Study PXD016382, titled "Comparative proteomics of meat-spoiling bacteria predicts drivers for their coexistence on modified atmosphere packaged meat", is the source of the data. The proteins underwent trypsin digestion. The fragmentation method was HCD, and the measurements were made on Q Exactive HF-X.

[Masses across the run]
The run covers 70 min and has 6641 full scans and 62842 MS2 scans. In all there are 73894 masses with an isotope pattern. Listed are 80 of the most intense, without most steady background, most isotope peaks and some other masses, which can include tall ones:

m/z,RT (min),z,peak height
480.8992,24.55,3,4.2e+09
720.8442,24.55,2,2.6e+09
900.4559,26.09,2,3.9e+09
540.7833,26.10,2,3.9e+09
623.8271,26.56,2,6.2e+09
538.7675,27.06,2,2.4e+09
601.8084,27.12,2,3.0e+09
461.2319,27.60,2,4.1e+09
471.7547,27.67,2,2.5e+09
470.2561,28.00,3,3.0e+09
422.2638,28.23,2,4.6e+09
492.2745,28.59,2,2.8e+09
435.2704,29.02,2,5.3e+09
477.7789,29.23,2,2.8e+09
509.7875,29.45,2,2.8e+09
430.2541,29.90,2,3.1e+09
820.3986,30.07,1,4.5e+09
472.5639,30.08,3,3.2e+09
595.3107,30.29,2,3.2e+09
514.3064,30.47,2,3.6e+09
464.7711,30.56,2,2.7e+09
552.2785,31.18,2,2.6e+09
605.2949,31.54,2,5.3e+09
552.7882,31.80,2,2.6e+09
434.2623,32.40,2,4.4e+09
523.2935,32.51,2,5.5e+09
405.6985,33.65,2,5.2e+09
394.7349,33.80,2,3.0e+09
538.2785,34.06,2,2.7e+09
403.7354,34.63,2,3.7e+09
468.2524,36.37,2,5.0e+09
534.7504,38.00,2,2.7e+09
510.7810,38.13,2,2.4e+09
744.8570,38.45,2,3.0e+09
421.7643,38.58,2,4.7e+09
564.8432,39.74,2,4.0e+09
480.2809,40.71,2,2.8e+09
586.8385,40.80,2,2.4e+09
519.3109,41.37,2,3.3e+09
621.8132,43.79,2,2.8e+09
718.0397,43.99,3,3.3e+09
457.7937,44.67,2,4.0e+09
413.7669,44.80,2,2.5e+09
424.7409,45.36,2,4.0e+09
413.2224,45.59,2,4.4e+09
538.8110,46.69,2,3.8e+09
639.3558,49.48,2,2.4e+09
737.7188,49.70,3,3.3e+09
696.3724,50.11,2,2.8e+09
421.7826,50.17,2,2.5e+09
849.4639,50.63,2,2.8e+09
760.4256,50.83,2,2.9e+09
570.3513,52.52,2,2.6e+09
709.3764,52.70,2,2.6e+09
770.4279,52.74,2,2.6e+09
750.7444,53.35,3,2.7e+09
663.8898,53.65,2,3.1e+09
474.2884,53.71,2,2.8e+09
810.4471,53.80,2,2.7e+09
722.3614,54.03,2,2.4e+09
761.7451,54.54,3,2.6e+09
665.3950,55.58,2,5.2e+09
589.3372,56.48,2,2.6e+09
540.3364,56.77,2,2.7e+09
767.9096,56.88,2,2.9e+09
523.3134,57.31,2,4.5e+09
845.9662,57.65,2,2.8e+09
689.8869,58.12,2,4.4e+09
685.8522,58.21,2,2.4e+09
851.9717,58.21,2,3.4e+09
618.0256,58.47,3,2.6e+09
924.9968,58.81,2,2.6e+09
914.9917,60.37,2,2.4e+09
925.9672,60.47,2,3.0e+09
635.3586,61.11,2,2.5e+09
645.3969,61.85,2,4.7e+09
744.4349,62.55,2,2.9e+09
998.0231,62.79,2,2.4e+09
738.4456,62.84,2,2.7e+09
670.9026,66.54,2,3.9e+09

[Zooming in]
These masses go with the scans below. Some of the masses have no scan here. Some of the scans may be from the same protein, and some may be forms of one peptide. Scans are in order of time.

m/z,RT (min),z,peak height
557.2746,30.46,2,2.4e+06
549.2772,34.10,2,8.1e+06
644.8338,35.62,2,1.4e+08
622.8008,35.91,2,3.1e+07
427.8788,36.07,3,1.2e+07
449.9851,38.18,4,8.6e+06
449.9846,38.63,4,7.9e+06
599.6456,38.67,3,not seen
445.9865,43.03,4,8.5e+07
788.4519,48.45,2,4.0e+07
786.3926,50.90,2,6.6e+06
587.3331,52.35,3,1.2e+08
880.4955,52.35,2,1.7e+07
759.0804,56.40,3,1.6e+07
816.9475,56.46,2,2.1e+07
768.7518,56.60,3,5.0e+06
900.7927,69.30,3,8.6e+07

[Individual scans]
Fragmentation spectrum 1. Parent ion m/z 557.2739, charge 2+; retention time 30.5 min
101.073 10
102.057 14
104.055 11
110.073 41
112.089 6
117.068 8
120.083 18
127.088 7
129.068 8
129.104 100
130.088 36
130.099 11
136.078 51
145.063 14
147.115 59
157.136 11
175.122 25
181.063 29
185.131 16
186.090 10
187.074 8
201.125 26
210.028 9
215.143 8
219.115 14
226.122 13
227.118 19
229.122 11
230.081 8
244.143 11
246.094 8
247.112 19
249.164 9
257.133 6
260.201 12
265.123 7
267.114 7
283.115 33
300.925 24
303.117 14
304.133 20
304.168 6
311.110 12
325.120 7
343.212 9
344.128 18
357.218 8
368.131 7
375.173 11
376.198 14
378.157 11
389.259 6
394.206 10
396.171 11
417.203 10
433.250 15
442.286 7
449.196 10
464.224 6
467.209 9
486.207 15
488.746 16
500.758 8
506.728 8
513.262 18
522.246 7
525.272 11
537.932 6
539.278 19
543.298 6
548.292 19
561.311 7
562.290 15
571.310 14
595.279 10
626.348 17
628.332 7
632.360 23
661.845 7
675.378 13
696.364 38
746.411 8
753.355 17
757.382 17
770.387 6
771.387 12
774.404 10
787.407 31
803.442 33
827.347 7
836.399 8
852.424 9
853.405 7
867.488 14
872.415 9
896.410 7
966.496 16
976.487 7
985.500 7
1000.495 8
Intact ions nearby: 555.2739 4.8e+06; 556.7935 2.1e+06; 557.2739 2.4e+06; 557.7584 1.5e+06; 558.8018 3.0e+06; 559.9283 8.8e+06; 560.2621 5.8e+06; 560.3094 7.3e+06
Best candidate: M(ox)YGAIEAGGTK
ID confidence: high, 99%
From: Fructokinase (RAK27_00030, A0AAW9K0W6)
Matched peaks:
- 102.057: imm(E)
- 104.055: imm(M)
- 129.104: y1-H2O
- 130.088: y1-NH3
- 136.078: imm(Y)
- 147.115: y1
- 247.112: b2-CH4SO
- 283.115: a2
- 304.133: b3-CH4SO
- 311.110: b2
- 368.131: b3
- 375.173: b4-CH4SO
- 433.250: y5
- 525.272: precursor-CH4SO++
- 562.290: y6
- 675.378: y7
- 746.411: y8
- 803.442: y9
- 966.496: y10

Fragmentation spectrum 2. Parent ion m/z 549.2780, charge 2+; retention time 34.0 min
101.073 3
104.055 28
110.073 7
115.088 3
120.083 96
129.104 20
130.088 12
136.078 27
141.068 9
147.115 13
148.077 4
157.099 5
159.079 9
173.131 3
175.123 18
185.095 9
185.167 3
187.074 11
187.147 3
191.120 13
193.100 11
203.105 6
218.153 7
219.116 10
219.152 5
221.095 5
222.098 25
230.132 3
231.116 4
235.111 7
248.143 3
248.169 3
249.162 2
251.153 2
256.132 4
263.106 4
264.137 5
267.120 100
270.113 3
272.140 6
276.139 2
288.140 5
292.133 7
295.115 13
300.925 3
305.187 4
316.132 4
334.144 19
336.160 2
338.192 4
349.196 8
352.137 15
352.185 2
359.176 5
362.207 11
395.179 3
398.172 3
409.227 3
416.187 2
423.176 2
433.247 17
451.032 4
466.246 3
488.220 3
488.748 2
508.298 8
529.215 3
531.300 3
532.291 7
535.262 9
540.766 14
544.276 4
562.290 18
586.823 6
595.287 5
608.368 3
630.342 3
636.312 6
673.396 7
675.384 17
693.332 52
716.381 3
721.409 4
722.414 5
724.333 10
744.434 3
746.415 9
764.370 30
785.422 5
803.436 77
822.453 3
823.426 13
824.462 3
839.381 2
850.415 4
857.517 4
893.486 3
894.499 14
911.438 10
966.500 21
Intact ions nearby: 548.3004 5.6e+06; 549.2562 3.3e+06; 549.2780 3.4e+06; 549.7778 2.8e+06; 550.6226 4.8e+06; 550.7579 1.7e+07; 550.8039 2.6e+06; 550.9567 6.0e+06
Against scan 1, this peptide measures about 15.99 Da lighter. Shared peaks include scan 1's y1, y5, y6, y8, y9 and y10. Moved by the same mass: that scan's b2 to 295.115, b3 to 352.137.
Best candidate: MYGAIEAGGTK
ID confidence: high, 99%
From: Fructokinase (RAK27_00030, A0AAW9K0W6)
Matched peaks:
- 104.055: imm(M)
- 129.104: y1-H2O
- 130.088: y1-NH3
- 136.078: imm(Y)
- 147.115: y1
- 267.120: a2
- 292.133: YGA internal
- 295.115: b2
- 305.187: y3
- 338.192: y7++
- 352.137: b3
- 362.207: y4
- 395.179: a4
- 423.176: b4
- 433.247: y5
- 540.766: precursor-NH3++
- 544.276: y6-H2O
- 562.290: y6
- 746.415: y8
- 785.422: y9-H2O
- 803.436: y9
- 966.500: y10
Apparently also in the isolation window: ADFAGTGEMAK, 2+, precursor 549.26. Ions: b2 187.074, y2 218.153, b3 334.144, y3 349.196, y5 535.262, y6 636.312, y7 693.332, y8 764.370, y9 911.438

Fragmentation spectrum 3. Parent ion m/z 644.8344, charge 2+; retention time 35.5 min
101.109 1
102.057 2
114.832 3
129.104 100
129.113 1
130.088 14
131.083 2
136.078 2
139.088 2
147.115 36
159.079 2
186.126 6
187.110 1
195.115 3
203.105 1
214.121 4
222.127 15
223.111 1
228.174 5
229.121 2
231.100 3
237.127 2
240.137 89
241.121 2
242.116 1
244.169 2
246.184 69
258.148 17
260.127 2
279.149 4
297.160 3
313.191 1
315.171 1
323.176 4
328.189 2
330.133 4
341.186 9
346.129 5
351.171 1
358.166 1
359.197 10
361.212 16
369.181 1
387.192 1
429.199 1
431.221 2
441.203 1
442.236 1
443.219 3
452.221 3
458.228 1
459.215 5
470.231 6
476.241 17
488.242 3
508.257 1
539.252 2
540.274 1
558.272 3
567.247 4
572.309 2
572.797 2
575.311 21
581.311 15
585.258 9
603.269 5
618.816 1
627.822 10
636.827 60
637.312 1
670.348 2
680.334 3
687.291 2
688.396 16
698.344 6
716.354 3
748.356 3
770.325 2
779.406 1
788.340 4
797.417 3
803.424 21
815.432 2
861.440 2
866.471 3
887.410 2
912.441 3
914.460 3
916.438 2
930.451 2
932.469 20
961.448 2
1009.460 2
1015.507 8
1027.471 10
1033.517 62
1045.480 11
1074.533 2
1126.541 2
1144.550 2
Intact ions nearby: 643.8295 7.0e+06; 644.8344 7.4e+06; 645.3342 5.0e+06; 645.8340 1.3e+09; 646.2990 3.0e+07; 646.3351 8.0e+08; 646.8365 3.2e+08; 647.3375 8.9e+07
Best candidate: SATYGYVTTTPK
ID confidence: low, 55%
Alternatives: something unlisted - low, 45%
From: Fructokinase (RAK27_00030, A0AAW9K0W6), if the peptide is right
Matched peaks:
- 101.109: imm(K)
- 129.104: y1-H2O
- 130.088: y1-NH3
- 131.083: a2
- 136.078: imm(Y)
- 147.115: y1
- 159.079: b2
- 242.116: b3-H2O
- 244.169: y2
- 260.127: b3
- 328.189: y3-NH3
- 866.471: y8

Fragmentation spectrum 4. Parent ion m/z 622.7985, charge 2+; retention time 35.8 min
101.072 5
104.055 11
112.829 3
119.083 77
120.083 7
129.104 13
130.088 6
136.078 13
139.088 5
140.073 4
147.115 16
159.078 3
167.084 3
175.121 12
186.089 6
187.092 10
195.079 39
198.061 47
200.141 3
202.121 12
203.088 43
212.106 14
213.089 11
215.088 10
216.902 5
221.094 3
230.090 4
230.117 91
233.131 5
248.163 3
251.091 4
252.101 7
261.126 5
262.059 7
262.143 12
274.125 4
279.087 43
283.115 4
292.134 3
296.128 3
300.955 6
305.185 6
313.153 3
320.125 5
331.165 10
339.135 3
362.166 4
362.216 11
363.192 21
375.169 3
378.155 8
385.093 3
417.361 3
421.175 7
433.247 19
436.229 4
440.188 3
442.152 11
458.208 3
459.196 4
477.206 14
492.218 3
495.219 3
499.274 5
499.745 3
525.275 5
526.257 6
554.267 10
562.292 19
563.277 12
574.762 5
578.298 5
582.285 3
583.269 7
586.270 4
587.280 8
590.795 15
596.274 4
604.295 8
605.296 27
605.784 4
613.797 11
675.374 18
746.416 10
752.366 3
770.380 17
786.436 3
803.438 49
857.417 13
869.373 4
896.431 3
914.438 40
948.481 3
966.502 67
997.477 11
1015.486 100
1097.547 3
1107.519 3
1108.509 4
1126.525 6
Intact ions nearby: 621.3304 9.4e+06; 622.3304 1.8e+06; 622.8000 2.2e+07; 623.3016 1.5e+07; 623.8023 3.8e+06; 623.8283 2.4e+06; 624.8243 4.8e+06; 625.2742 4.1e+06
Best candidate: MM(ox)YGAIEAGGTK
ID confidence: low, 50%
Alternatives: M(ox)MYGAIEAGGTK - low, 40%
These differ only in where the modification sits.
From: Fructokinase (RAK27_00030, A0AAW9K0W6)
Matched peaks (top candidate):
- 104.055: imm(M)
- 129.104: y1-H2O
- 130.088: y1-NH3
- 136.078: imm(Y)
- 147.115: y1
- 186.089: AGG internal
- 215.088: b2-CH4SO
- 248.163: y2
- 251.091: a2
- 279.087: b2
- 292.134: YGA internal
- 305.185: y3
- 378.155: b3-CH4SO
- 433.247: y5
- 442.152: b3
- 562.292: y6
- 590.795: precursor-CH4SO++
- 613.797: precursor-H2O++
- 675.374: y7
- 746.416: y8
- 803.438: y9
- 948.481: y10-H2O
- 966.502: y10
Apparently also in the isolation window: TQTGSFPYTDK, 2+, precursor 622.79. Ions: b2 230.117, y2 262.143, b3 331.165, y3 363.192, y4 526.257, y6 770.380, y7 857.417, y8 914.438, y9 1015.486

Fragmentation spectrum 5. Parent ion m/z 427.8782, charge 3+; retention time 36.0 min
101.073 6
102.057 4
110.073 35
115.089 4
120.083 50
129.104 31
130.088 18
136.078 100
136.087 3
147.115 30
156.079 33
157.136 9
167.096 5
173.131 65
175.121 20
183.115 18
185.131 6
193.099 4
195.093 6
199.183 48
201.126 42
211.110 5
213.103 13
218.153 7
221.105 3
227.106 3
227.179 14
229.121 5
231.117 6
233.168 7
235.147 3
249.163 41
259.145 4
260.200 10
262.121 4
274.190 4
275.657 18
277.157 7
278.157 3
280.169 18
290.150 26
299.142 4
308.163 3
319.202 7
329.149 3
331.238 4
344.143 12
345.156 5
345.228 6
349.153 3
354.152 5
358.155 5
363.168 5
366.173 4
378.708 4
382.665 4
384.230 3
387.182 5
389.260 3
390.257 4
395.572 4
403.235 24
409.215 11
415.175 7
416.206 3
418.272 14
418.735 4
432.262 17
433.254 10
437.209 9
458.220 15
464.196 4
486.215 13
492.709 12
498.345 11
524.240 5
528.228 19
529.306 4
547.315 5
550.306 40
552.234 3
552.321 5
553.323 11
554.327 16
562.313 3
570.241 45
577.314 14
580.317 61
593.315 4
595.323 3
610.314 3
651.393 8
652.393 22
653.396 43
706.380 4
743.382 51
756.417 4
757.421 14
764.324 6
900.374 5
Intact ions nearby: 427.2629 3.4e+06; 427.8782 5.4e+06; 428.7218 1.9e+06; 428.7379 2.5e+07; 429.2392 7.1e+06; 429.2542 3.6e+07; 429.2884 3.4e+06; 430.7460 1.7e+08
Best candidate: LLAGYGHPEMGH
ID confidence: high, 98%
From: Fructokinase (RAK27_00030, A0AAW9K0W6)
Matched peaks:
- 102.057: imm(E)
- 110.073: imm(H)
- 136.078: imm(Y)
- 156.079: y1
- 199.183: a2
- 213.103: y2
- 227.179: b2
- 344.143: y3
- 349.153: AGYG internal
- 354.152: y6++
- 358.155: YGH internal
- 382.665: y7++
- 415.175: GYGH internal
- 464.196: y8++
- 492.709: y9++
- 528.228: y10++
- 552.234: y5-H2O
- 570.241: y5
- 764.324: y7

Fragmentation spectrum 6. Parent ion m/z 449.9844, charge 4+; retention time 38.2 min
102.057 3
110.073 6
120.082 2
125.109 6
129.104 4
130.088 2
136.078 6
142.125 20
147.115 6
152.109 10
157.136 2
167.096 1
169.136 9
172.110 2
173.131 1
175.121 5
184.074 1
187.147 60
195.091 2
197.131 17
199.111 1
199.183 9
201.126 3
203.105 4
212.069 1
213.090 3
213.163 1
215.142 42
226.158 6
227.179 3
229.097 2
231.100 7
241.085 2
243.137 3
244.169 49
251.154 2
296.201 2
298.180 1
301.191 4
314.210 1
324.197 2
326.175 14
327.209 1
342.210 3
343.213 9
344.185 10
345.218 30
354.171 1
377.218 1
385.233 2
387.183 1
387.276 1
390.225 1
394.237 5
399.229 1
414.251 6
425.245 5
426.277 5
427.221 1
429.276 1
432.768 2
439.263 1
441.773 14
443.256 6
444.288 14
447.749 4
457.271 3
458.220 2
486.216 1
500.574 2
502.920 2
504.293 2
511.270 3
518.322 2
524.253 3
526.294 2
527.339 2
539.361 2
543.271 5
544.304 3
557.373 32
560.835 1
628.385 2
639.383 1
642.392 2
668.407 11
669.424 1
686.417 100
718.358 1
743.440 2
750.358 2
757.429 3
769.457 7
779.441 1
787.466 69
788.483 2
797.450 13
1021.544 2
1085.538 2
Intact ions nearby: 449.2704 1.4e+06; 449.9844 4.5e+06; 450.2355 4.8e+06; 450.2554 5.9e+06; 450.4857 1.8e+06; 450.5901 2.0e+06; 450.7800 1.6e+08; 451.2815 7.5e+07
Against scan 5, the neutral mass is about 515.30 Da heavier. Shared peaks include that scan's b2. Shifted by that mass, divided by the ion's charge: scan 5's y5 to 1085.538 (y9 here), y9++ to 750.358 (y13++ here).
Best candidate: LLAGYGHPEM(ox)GHMLVR
ID confidence: fairly high, 85%
Alternatives: LLAGYGHPEMGHM(ox)LVR - very low, 5%
These differ only in where the modification sits.
From: Fructokinase (RAK27_00030, A0AAW9K0W6)
Matched peaks (top candidate):
- 102.057: imm(E)
- 110.073: imm(H)
- 136.078: imm(Y)
- 175.121: y1
- 199.183: a2
- 227.179: b2
- 387.276: y3
- 500.574: y13+++
- 511.270: y9-CH4SO++
- 518.322: y4
- 524.253: y14+++
- 543.271: y9++
- 718.358: y13-CH4SO++
- 750.358: y13++
- 1021.544: y9-CH4SO
- 1085.538: y9
Apparently also in the isolation window: LTELVTPK, 2+, precursor 450.78. Ions: y1 147.115, b2 215.142, y2 244.169, b3 344.185, y3 345.218, y4 444.288, b4 457.271, y5 557.373, y6 686.417, y7 787.466

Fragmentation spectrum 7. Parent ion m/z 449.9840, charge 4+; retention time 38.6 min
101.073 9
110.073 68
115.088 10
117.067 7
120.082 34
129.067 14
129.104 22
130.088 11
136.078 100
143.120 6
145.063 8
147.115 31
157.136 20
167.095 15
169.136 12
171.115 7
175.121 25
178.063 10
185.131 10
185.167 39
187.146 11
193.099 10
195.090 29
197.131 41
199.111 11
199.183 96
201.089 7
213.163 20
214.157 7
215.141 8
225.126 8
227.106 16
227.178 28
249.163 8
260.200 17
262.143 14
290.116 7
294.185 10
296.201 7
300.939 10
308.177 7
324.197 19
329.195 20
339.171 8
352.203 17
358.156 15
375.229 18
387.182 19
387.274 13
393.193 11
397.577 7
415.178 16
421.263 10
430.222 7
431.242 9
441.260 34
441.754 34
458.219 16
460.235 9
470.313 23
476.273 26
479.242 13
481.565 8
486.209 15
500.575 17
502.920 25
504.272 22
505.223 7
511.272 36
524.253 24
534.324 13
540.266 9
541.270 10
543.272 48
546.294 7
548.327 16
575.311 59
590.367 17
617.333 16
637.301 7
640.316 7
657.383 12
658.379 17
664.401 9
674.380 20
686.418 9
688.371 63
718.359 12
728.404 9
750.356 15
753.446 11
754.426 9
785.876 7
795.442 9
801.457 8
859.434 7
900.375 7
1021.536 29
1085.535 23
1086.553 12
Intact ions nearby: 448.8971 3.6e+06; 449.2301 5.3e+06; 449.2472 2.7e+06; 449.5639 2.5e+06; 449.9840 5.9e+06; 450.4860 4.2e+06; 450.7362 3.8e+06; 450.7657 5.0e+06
Same precursor as scan 6 and at about the same time. A modification may sit on another residue here, which would move the fragments between the two sites. Shared peaks include scan 6's b2, y1, y3, y9, y9++, y13++, y13+++ and y14+++.
Best candidate: LLAGYGHPEMGHM(ox)LVR
ID confidence: fairly high, 85%
Alternatives: LLAGYGHPEM(ox)GHMLVR - very low, 15%
These differ only in where the modification sits.
From: Fructokinase (RAK27_00030, A0AAW9K0W6)
Matched peaks (top candidate):
- 110.073: imm(H)
- 136.078: imm(Y)
- 175.121: y1
- 199.183: a2
- 227.178: b2
- 358.156: YGH internal
- 387.274: y3
- 415.178: GYGH internal
- 430.222: y7++
- 470.313: y4-CH4SO
- 481.565: y12+++
- 500.575: y13+++
- 511.272: y9-CH4SO++
- 524.253: y14+++
- 543.272: y9++
- 640.316: y11++
- 664.401: y6-CH4SO
- 718.359: y13-CH4SO++
- 728.404: y6
- 750.356: y13++
- 785.876: y14++
- 795.442: y7-CH4SO
- 859.434: y7
- 1021.536: y9-CH4SO
- 1085.535: y9
Apparently also in the isolation window: TLHPVPC(cam)FAM(ox)R, 3+, precursor 448.90. Ions: b2 215.141, b3 352.203, y3 393.193, y4 540.266, b5 548.327

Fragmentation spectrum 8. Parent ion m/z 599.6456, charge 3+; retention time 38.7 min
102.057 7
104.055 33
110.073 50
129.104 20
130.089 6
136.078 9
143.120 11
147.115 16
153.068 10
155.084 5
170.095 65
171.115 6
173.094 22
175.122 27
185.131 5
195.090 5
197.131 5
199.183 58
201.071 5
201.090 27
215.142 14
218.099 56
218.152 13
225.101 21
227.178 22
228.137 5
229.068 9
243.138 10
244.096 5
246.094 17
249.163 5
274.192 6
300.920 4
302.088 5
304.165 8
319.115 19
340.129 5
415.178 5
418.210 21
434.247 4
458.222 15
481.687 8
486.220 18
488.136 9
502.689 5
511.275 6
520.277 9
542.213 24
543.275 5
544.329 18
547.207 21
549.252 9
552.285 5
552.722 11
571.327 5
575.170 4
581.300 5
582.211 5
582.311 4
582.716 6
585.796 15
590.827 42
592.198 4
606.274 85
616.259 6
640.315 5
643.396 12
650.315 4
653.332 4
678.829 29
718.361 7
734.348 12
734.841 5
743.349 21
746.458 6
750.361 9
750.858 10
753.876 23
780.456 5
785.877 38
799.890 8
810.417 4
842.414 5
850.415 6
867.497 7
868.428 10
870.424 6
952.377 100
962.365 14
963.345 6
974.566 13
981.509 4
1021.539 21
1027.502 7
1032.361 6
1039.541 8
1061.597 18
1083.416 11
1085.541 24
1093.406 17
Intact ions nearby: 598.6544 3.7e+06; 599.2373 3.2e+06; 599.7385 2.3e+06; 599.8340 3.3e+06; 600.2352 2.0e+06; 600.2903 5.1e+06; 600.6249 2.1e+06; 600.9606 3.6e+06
Same neutral mass as scan 6, in a different charge state. The peaks in common include scan 6's b2, y1, y9, y9++ and y13++.
Best candidate: LLAGYGHPEM(ox)GHMLVR
ID confidence: medium, 65%
Alternatives: LLAGYGHPEMGHM(ox)LVR - very low, 25%
These differ only in where the modification sits.
From: Fructokinase (RAK27_00030, A0AAW9K0W6)
Matched peaks (top candidate):
- 102.057: imm(E)
- 104.055: imm(M)
- 110.073: imm(H)
- 136.078: imm(Y)
- 175.122: y1
- 199.183: a2
- 227.178: b2
- 274.192: y2
- 415.178: GYGH internal
- 511.275: y9-CH4SO++
- 543.275: y9++
- 640.315: y11++
- 718.361: y13-CH4SO++
- 750.361: y13++
- 750.858: y13++ 13C
- 753.876: y14-CH4SO++
- 785.877: y14++
- 810.417: y15-CH4SO++
- 842.414: y15++
- 1021.539: y9-CH4SO
- 1085.541: y9
Apparently also in the isolation window: HSDLSISQIAK, 2+, precursor 599.83. Ions: y1 147.115, y2 218.152, b2 225.101, b3 340.129, b6 653.332, b8 868.428, y9 974.566, b9 981.509, y10 1061.597

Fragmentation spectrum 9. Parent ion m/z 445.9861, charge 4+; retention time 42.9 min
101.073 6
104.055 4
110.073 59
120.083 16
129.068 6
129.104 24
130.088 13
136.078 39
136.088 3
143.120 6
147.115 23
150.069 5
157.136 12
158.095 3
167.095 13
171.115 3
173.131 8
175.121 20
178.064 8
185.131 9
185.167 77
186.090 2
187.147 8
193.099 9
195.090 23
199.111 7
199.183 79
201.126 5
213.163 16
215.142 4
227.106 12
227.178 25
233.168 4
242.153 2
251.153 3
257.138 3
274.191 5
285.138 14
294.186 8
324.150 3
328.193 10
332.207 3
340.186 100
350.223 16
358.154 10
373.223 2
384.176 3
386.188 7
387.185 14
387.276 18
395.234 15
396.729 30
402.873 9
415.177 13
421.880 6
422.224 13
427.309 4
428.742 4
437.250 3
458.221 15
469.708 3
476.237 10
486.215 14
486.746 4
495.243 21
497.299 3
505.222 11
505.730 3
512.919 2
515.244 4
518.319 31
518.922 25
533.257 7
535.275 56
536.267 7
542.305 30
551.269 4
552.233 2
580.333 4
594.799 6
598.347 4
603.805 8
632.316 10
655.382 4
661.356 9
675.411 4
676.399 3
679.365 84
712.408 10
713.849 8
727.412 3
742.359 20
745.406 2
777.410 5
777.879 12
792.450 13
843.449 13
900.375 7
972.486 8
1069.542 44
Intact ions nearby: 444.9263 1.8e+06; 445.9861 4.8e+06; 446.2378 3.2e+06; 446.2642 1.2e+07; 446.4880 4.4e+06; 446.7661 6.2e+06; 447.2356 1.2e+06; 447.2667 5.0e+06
Relative to scan 7, the neutral mass is about 15.99 Da lighter. Shared peaks include scan 7's b2, y1 and y3. Shifted by that mass, divided by the ion's charge: scan 7's y6 to 712.408, y7 to 843.449, y7++ to 422.224, y9 to 1069.542, y9++ to 535.275.
Best candidate: LLAGYGHPEMGHMLVR
ID confidence: high, 99%
From: Fructokinase (RAK27_00030, A0AAW9K0W6)
Matched peaks:
- 101.073: AG-CO internal
- 104.055: imm(M)
- 110.073: imm(H)
- 129.068: AG internal
- 136.078: imm(Y)
- 157.136: LA-CO internal
- 158.095: y1-NH3
- 167.095: GH-CO internal
- 175.121: y1
- 185.131: LA internal
- 195.090: GH internal
- 199.111: PE-CO internal
- 199.183: a2
- 227.106: PE internal
- 227.178: b2
- 242.153: LAG internal
- 274.191: y2
- 328.193: y5++
- 358.154: YGH internal
- 387.276: y3
- 402.873: y10+++
- 415.177: GYGH internal
- 421.880: y11+++
- 422.224: y7++
- 476.237: y12+++
- 486.746: y8++
- 495.243: y13+++
- 518.319: y4
- 518.922: y14+++
- 535.275: y9++
- 552.233: PEMGH internal
- 594.799: y10-H2O++
- 603.805: y10++
- 632.316: y11++
- 655.382: y5
- 712.408: y6
- 713.849: y12++
- 742.359: y13++
- 777.879: y14++
- 843.449: y7
- 972.486: y8
- 1069.542: y9
Apparently also in the isolation window: VIHFTFK, 2+, precursor 446.26. Ions: y1 147.115, b2 213.163, y2 294.186, b3 350.223, y3 395.234, y4 542.305, b5 598.347, y5 679.365, y6 792.450

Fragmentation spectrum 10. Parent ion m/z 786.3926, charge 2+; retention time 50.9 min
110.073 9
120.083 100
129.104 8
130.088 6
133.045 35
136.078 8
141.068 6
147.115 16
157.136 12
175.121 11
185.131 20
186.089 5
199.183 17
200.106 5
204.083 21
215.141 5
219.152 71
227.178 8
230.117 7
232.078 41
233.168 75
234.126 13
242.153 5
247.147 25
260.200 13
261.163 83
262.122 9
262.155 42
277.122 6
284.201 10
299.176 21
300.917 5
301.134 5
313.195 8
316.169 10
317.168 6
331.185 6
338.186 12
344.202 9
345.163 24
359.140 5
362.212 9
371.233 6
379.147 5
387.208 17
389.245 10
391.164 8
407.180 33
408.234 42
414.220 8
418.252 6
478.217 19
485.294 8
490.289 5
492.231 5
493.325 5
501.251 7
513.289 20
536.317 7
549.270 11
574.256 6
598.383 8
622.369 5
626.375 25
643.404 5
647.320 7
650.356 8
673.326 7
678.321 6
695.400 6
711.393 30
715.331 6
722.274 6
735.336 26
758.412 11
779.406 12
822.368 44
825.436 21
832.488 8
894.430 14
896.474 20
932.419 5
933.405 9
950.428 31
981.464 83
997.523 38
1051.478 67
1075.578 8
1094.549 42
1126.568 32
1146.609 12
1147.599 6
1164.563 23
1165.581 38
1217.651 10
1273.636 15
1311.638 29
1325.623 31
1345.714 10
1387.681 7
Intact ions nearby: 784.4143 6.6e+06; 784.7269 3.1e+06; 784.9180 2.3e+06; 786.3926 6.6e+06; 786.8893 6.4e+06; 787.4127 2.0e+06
Best candidate: FVC(cam)AISDENFEIK
ID confidence: fairly high, 90%
From: Fructokinase (RAK27_00030, A0AAW9K0W6)
Matched peaks:
- 120.083: imm(F)
- 129.104: y1-H2O
- 130.088: y1-NH3
- 133.045: imm(C(cam))
- 147.115: y1
- 219.152: a2
- 247.147: b2
- 260.200: y2
- 345.163: C(cam)AI internal
- 371.233: y3-H2O
- 389.245: y3
- 391.164: ENF internal
- 407.180: b3
- 478.217: b4
- 536.317: y4
- 650.356: y5
- 779.406: y6
- 894.430: y7
- 981.464: y8
- 1094.549: y9
- 1165.581: y10
- 1325.623: y11
Apparently also in the isolation window: IANFETANPLYYR, 2+, precursor 786.41. Ions: y1 175.121, b2 185.131, b3 299.176, y2 338.186, y3 501.251, y5 711.393, y6 825.436, y7 896.474, y8 997.523, y9 1126.568, y10 1273.636, y11 1387.681

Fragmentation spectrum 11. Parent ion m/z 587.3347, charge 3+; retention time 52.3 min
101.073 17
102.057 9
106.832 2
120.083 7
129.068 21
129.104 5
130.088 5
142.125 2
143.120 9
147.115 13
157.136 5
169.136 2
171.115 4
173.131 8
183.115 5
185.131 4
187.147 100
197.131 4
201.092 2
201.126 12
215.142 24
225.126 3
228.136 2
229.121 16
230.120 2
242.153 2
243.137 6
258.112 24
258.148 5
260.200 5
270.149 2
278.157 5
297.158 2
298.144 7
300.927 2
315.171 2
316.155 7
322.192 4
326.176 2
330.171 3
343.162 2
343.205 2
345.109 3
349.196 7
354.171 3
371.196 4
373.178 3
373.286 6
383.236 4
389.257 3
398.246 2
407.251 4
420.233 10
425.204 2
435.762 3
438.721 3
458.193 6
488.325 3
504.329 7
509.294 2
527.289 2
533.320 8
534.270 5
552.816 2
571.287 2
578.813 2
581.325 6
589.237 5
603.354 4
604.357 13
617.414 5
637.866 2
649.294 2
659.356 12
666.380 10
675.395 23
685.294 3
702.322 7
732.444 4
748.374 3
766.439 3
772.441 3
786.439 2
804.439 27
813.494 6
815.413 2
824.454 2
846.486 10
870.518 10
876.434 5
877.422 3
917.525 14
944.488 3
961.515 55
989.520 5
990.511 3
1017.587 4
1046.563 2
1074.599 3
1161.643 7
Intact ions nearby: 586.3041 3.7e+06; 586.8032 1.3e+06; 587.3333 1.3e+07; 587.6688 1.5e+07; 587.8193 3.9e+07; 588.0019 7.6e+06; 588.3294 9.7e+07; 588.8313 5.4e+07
Best candidate: LDSIGIGSFGPIDVNKK
ID confidence: high, 99%
From: Fructokinase (RAK27_00030, A0AAW9K0W6)
Matched peaks:
- 120.083: imm(F)
- 129.104: y1-H2O
- 130.088: y1-NH3
- 147.115: y1
- 201.126: a2
- 229.121: b2
- 298.144: b3-H2O
- 316.155: b3
- 389.257: y3
- 398.246: y7-H2O++
- 407.251: y7++
- 435.762: y8++
- 488.325: y4
- 509.294: y9++
- 552.816: y10++
- 581.325: y11++
- 603.354: y5
- 637.866: y12++
- 666.380: y13++
- 766.439: y15++
- 813.494: y7
- 870.518: y8
- 1017.587: y9
- 1161.643: y11
Apparently also in the isolation window: GAELEAAIAAMK, 2+, precursor 587.82. Ions: b2 129.068, b3 258.112, y2 278.157, y3 349.196, b4 371.196, y4 420.233, y5 533.320, y6 604.357, y7 675.395, y8 804.439, y9 917.525, y10 1046.563

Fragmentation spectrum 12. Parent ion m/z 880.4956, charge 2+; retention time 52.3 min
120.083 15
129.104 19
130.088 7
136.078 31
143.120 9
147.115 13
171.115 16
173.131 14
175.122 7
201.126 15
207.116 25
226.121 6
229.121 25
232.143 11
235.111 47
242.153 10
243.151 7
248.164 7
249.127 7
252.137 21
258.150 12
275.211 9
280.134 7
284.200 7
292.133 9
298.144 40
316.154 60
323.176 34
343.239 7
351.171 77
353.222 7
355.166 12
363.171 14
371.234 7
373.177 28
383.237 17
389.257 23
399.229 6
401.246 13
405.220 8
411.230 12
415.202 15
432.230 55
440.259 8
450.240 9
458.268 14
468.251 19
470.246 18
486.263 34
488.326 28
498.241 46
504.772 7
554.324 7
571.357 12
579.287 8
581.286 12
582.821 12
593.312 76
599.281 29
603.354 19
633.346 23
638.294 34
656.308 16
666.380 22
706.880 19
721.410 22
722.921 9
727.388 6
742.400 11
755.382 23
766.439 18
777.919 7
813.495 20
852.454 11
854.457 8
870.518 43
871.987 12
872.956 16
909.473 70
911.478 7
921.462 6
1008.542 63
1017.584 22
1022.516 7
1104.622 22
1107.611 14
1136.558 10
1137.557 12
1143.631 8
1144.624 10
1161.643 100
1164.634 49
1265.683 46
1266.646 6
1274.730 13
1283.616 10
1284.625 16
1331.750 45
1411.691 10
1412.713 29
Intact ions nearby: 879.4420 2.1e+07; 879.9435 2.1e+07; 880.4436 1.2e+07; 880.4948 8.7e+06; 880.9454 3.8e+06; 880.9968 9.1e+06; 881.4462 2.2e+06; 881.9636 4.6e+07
The same neutral mass as scan 11, at another charge and at about the same time. Shared peaks include scan 11's y4, y5, y7, y8, y9, y11, y13++ and y15++.
Best candidate: LDSIGIGSFGPIDVNKK
ID confidence: high, 99%
From: Fructokinase (RAK27_00030, A0AAW9K0W6)
Matched peaks:
- 120.083: imm(F)
- 129.104: y1-H2O
- 130.088: y1-NH3
- 147.115: y1
- 201.126: a2
- 229.121: b2
- 258.150: SIG internal
- 275.211: y2
- 284.200: IGI internal
- 292.133: GSF internal
- 298.144: b3-H2O
- 316.154: b3
- 371.234: SIGI internal
- 373.177: DSIG internal
- 389.257: y3
- 405.220: IGSF internal
- 411.230: b4-H2O
- 458.268: a5
- 468.251: b5-H2O
- 486.263: b5
- 488.326: y4
- 603.354: y5
- 666.380: y13++
- 722.921: y14++
- 766.439: y15++
- 813.495: y7
- 870.518: y8
- 871.987: precursor-NH3++
- 1017.584: y9
- 1104.622: y10
- 1143.631: y11-H2O
- 1144.624: y11-NH3
- 1161.643: y11
- 1274.730: y12
- 1331.750: y13

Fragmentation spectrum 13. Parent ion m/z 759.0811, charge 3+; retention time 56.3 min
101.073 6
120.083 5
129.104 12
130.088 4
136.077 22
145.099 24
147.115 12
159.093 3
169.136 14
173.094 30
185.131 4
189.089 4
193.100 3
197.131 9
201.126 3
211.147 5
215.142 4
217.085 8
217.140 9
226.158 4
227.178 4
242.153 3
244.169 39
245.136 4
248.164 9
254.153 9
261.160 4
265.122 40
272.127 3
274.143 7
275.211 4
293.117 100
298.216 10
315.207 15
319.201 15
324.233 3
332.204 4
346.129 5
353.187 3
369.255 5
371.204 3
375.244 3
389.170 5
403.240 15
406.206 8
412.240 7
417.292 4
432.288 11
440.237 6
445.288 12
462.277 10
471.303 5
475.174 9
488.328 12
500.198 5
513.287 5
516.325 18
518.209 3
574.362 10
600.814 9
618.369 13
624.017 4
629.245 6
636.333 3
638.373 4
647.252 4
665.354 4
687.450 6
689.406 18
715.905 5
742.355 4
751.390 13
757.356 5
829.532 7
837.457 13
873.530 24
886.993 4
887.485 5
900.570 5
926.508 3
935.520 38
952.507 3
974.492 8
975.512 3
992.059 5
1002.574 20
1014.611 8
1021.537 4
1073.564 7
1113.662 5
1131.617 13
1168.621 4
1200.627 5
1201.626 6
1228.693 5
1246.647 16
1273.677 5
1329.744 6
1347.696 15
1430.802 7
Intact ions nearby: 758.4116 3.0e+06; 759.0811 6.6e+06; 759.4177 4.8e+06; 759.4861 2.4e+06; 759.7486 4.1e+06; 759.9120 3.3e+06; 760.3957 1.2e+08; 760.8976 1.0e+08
Best candidate: YEIPVGWTTDVNAAALGELKK
ID confidence: high, 99%
From: Fructokinase (RAK27_00030, A0AAW9K0W6)
Matched peaks:
- 129.104: y1-H2O
- 130.088: y1-NH3
- 136.077: imm(Y)
- 147.115: y1
- 159.093: imm(W)
- 242.153: ALG internal
- 254.153: PVG internal
- 265.122: a2
- 275.211: y2
- 293.117: b2
- 406.206: b3
- 440.237: PVGW internal
- 574.362: y5
- 624.017: y18+++
- 687.450: y6
- 715.905: y14++
- 829.532: y8
- 837.457: y16++
- 886.993: y17++
- 900.570: y9
- 926.508: y18-H2O++
- 935.520: y18++
- 992.059: y19++
- 1014.611: y10
- 1329.744: y13
- 1430.802: y14

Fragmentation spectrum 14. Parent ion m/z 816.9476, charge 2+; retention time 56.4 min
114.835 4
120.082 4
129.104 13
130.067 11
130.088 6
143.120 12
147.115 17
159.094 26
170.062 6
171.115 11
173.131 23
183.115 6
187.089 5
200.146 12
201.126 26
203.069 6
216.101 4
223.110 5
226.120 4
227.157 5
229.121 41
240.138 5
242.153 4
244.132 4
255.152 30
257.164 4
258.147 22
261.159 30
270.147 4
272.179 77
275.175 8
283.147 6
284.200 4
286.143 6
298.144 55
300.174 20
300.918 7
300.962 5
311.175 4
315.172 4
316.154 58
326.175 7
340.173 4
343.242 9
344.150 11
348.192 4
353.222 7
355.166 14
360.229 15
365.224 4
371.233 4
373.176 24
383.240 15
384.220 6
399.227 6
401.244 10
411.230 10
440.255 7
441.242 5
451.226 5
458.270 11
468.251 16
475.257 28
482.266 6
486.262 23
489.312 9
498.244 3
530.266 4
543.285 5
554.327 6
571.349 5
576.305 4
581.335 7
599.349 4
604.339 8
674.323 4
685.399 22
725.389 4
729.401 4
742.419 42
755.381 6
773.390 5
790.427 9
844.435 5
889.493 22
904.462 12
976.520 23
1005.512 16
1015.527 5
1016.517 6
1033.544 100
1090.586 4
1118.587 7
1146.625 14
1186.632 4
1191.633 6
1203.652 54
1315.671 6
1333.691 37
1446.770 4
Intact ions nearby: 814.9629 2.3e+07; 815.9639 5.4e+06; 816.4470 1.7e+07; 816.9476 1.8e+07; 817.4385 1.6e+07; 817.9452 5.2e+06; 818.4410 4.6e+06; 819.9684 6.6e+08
Best candidate: LDSIGIGSFGPIDVNK at M+1
ID confidence: high, 99%
From: Fructokinase (RAK27_00030, A0AAW9K0W6)
Matched peaks:
- 120.082: imm(F)
- 129.104: y1-H2O
- 130.088: y1-NH3
- 143.120: IG-CO internal
- 147.115: y1
- 171.115: IG internal
- 201.126: a2
- 203.069: DS internal
- 229.121: b2
- 240.138: SIG-H2O internal
- 244.132: y2-NH3
- 258.147: SIG internal
- 261.159: y2
- 284.200: IGI internal
- 298.144: b3-H2O
- 315.172: GIGS internal
- 316.154: b3
- 326.175: PID internal
- 360.229: y3
- 371.233: SIGI internal
- 373.176: DSIG internal
- 411.230: b4-H2O
- 458.270: a5
- 468.251: b5-H2O
- 475.257: y4
- 486.262: b5
- 571.349: a6
- 581.335: b6-H2O
- 599.349: b6
- 685.399: y6
- 725.389: b8-H2O
- 742.419: y7
- 889.493: y8
- 976.520: y9
- 1015.527: y10-H2O
- 1016.517: y10-NH3
- 1033.544: y10
- 1146.625: y11
- 1186.632: y12-NH3
- 1203.652: y12

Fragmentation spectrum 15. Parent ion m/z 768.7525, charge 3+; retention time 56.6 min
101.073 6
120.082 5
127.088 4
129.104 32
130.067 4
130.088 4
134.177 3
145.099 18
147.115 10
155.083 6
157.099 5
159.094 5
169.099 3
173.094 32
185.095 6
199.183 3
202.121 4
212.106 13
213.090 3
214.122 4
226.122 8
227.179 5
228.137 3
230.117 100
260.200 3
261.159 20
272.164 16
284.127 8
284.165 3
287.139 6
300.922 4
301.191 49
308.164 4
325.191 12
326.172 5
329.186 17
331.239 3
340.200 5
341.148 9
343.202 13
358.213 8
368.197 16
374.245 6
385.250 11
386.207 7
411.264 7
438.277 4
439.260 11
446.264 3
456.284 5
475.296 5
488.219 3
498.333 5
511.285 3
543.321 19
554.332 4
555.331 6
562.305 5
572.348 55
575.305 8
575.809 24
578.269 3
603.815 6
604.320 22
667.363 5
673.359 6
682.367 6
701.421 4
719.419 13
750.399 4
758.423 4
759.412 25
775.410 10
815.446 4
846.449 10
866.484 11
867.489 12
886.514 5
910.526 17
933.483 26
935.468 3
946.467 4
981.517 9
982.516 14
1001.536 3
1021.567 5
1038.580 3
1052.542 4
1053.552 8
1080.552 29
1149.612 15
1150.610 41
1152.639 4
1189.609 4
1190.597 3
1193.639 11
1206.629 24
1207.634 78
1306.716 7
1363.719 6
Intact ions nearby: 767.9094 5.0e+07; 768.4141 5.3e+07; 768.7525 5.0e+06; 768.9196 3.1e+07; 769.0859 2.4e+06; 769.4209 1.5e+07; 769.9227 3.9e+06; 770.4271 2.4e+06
Best candidate: RYEIPVGWTTDVNAAALGELK at M+1
ID confidence: medium, 75%
Alternatives: something unlisted - very low, 25%
From: Fructokinase (RAK27_00030, A0AAW9K0W6), if the peptide is right
Matched peaks:
- 129.104: y1-H2O
- 130.088: y1-NH3
- 147.115: y1
- 159.094: imm(W)
- 260.200: y2
- 446.264: y4
- 562.305: b4
- 701.421: y7
- 758.423: b6
- 815.446: b7
- 886.514: y9
- 1001.536: b8

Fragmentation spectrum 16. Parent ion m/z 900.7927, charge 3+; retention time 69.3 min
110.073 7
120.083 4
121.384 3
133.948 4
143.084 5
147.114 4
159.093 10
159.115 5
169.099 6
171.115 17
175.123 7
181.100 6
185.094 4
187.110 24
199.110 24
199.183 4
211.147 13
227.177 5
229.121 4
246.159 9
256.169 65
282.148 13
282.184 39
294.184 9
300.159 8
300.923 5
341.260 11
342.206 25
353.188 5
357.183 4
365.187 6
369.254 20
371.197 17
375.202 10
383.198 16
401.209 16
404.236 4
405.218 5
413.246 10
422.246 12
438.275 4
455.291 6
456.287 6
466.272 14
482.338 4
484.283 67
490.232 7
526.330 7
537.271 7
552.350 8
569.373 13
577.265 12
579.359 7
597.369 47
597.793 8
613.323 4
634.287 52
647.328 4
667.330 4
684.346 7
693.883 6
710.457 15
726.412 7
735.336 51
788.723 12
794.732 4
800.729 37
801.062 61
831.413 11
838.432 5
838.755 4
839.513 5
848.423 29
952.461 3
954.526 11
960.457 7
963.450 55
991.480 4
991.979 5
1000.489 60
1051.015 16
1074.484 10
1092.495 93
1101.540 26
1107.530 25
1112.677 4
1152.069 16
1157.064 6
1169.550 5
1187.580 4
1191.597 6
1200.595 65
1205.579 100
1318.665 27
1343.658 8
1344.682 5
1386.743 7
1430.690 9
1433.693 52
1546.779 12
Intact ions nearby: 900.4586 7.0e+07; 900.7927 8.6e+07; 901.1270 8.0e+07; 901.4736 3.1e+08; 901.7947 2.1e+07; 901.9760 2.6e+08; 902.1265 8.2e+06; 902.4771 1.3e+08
Best candidate: VSIPTTTPEETLSHVFEFFDQFK at M+1
ID confidence: high, 99%
From: Fructokinase (RAK27_00030, A0AAW9K0W6)
Matched peaks:
- 110.073: imm(H)
- 120.083: imm(F)
- 147.114: y1
- 159.115: a2
- 169.099: b2-H2O
- 187.110: b2
- 282.148: PTT-H2O internal
- 282.184: b3-H2O
- 294.184: y2
- 300.159: PTT internal
- 401.209: PTTT internal
- 404.236: y3-H2O
- 405.218: y3-NH3
- 413.246: IPTT internal
- 422.246: y3
- 537.271: y4
- 684.346: y5
- 800.729: y20+++
- 801.062: y20+++ 13C
- 831.413: y6
- 960.457: y7
- 991.480: y16-H2O++
- 991.979: y16-NH3++
- 1000.489: y16++
- 1051.015: y17++
- 1101.540: y18++
- 1107.530: y8
- 1152.069: y19++
- 1191.597: y20-H2O++
- 1200.595: y20++
- 1343.658: y10
- 1430.690: y11

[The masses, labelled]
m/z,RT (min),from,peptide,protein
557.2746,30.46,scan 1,M(ox)YGAIEAGGTK,Fructokinase (A0AAW9K0W6)
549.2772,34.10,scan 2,MYGAIEAGGTK,Fructokinase (A0AAW9K0W6)
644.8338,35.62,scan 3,SATYGYVTTTPK (uncertain),"Fructokinase (A0AAW9K0W6), if the peptide is right"
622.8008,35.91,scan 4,MM(ox)YGAIEAGGTK (site uncertain),Fructokinase (A0AAW9K0W6)
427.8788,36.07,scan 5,LLAGYGHPEMGH,Fructokinase (A0AAW9K0W6)
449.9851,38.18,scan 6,LLAGYGHPEM(ox)GHMLVR (site uncertain),Fructokinase (A0AAW9K0W6)
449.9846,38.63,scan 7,LLAGYGHPEMGHM(ox)LVR (site uncertain),Fructokinase (A0AAW9K0W6)
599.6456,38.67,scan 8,LLAGYGHPEM(ox)GHMLVR (site uncertain),Fructokinase (A0AAW9K0W6)
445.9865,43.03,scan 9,LLAGYGHPEMGHMLVR,Fructokinase (A0AAW9K0W6)
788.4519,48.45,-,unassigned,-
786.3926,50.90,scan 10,FVC(cam)AISDENFEIK,Fructokinase (A0AAW9K0W6)
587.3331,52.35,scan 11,LDSIGIGSFGPIDVNKK,Fructokinase (A0AAW9K0W6)
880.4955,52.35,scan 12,LDSIGIGSFGPIDVNKK,Fructokinase (A0AAW9K0W6)
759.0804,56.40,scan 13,YEIPVGWTTDVNAAALGELKK,Fructokinase (A0AAW9K0W6)
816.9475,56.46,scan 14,LDSIGIGSFGPIDVNK at M+1,Fructokinase (A0AAW9K0W6)
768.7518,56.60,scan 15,RYEIPVGWTTDVNAAALGELK at M+1 (uncertain),"Fructokinase (A0AAW9K0W6), if the peptide is right"
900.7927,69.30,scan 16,VSIPTTTPEETLSHVFEFFDQFK at M+1,Fructokinase (A0AAW9K0W6)

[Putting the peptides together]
- Scans 1, 2, 4, 5, 6, 7, 8, 9, 10, 11, 12, 13, 14 and 16: 9 peptides of Fructokinase (RAK27_00030, A0AAW9K0W6). These scans cover residues 1-25, 28-67, 95-115 and 143-158 of its 287 residues. Scans 3 and 15 may belong here too.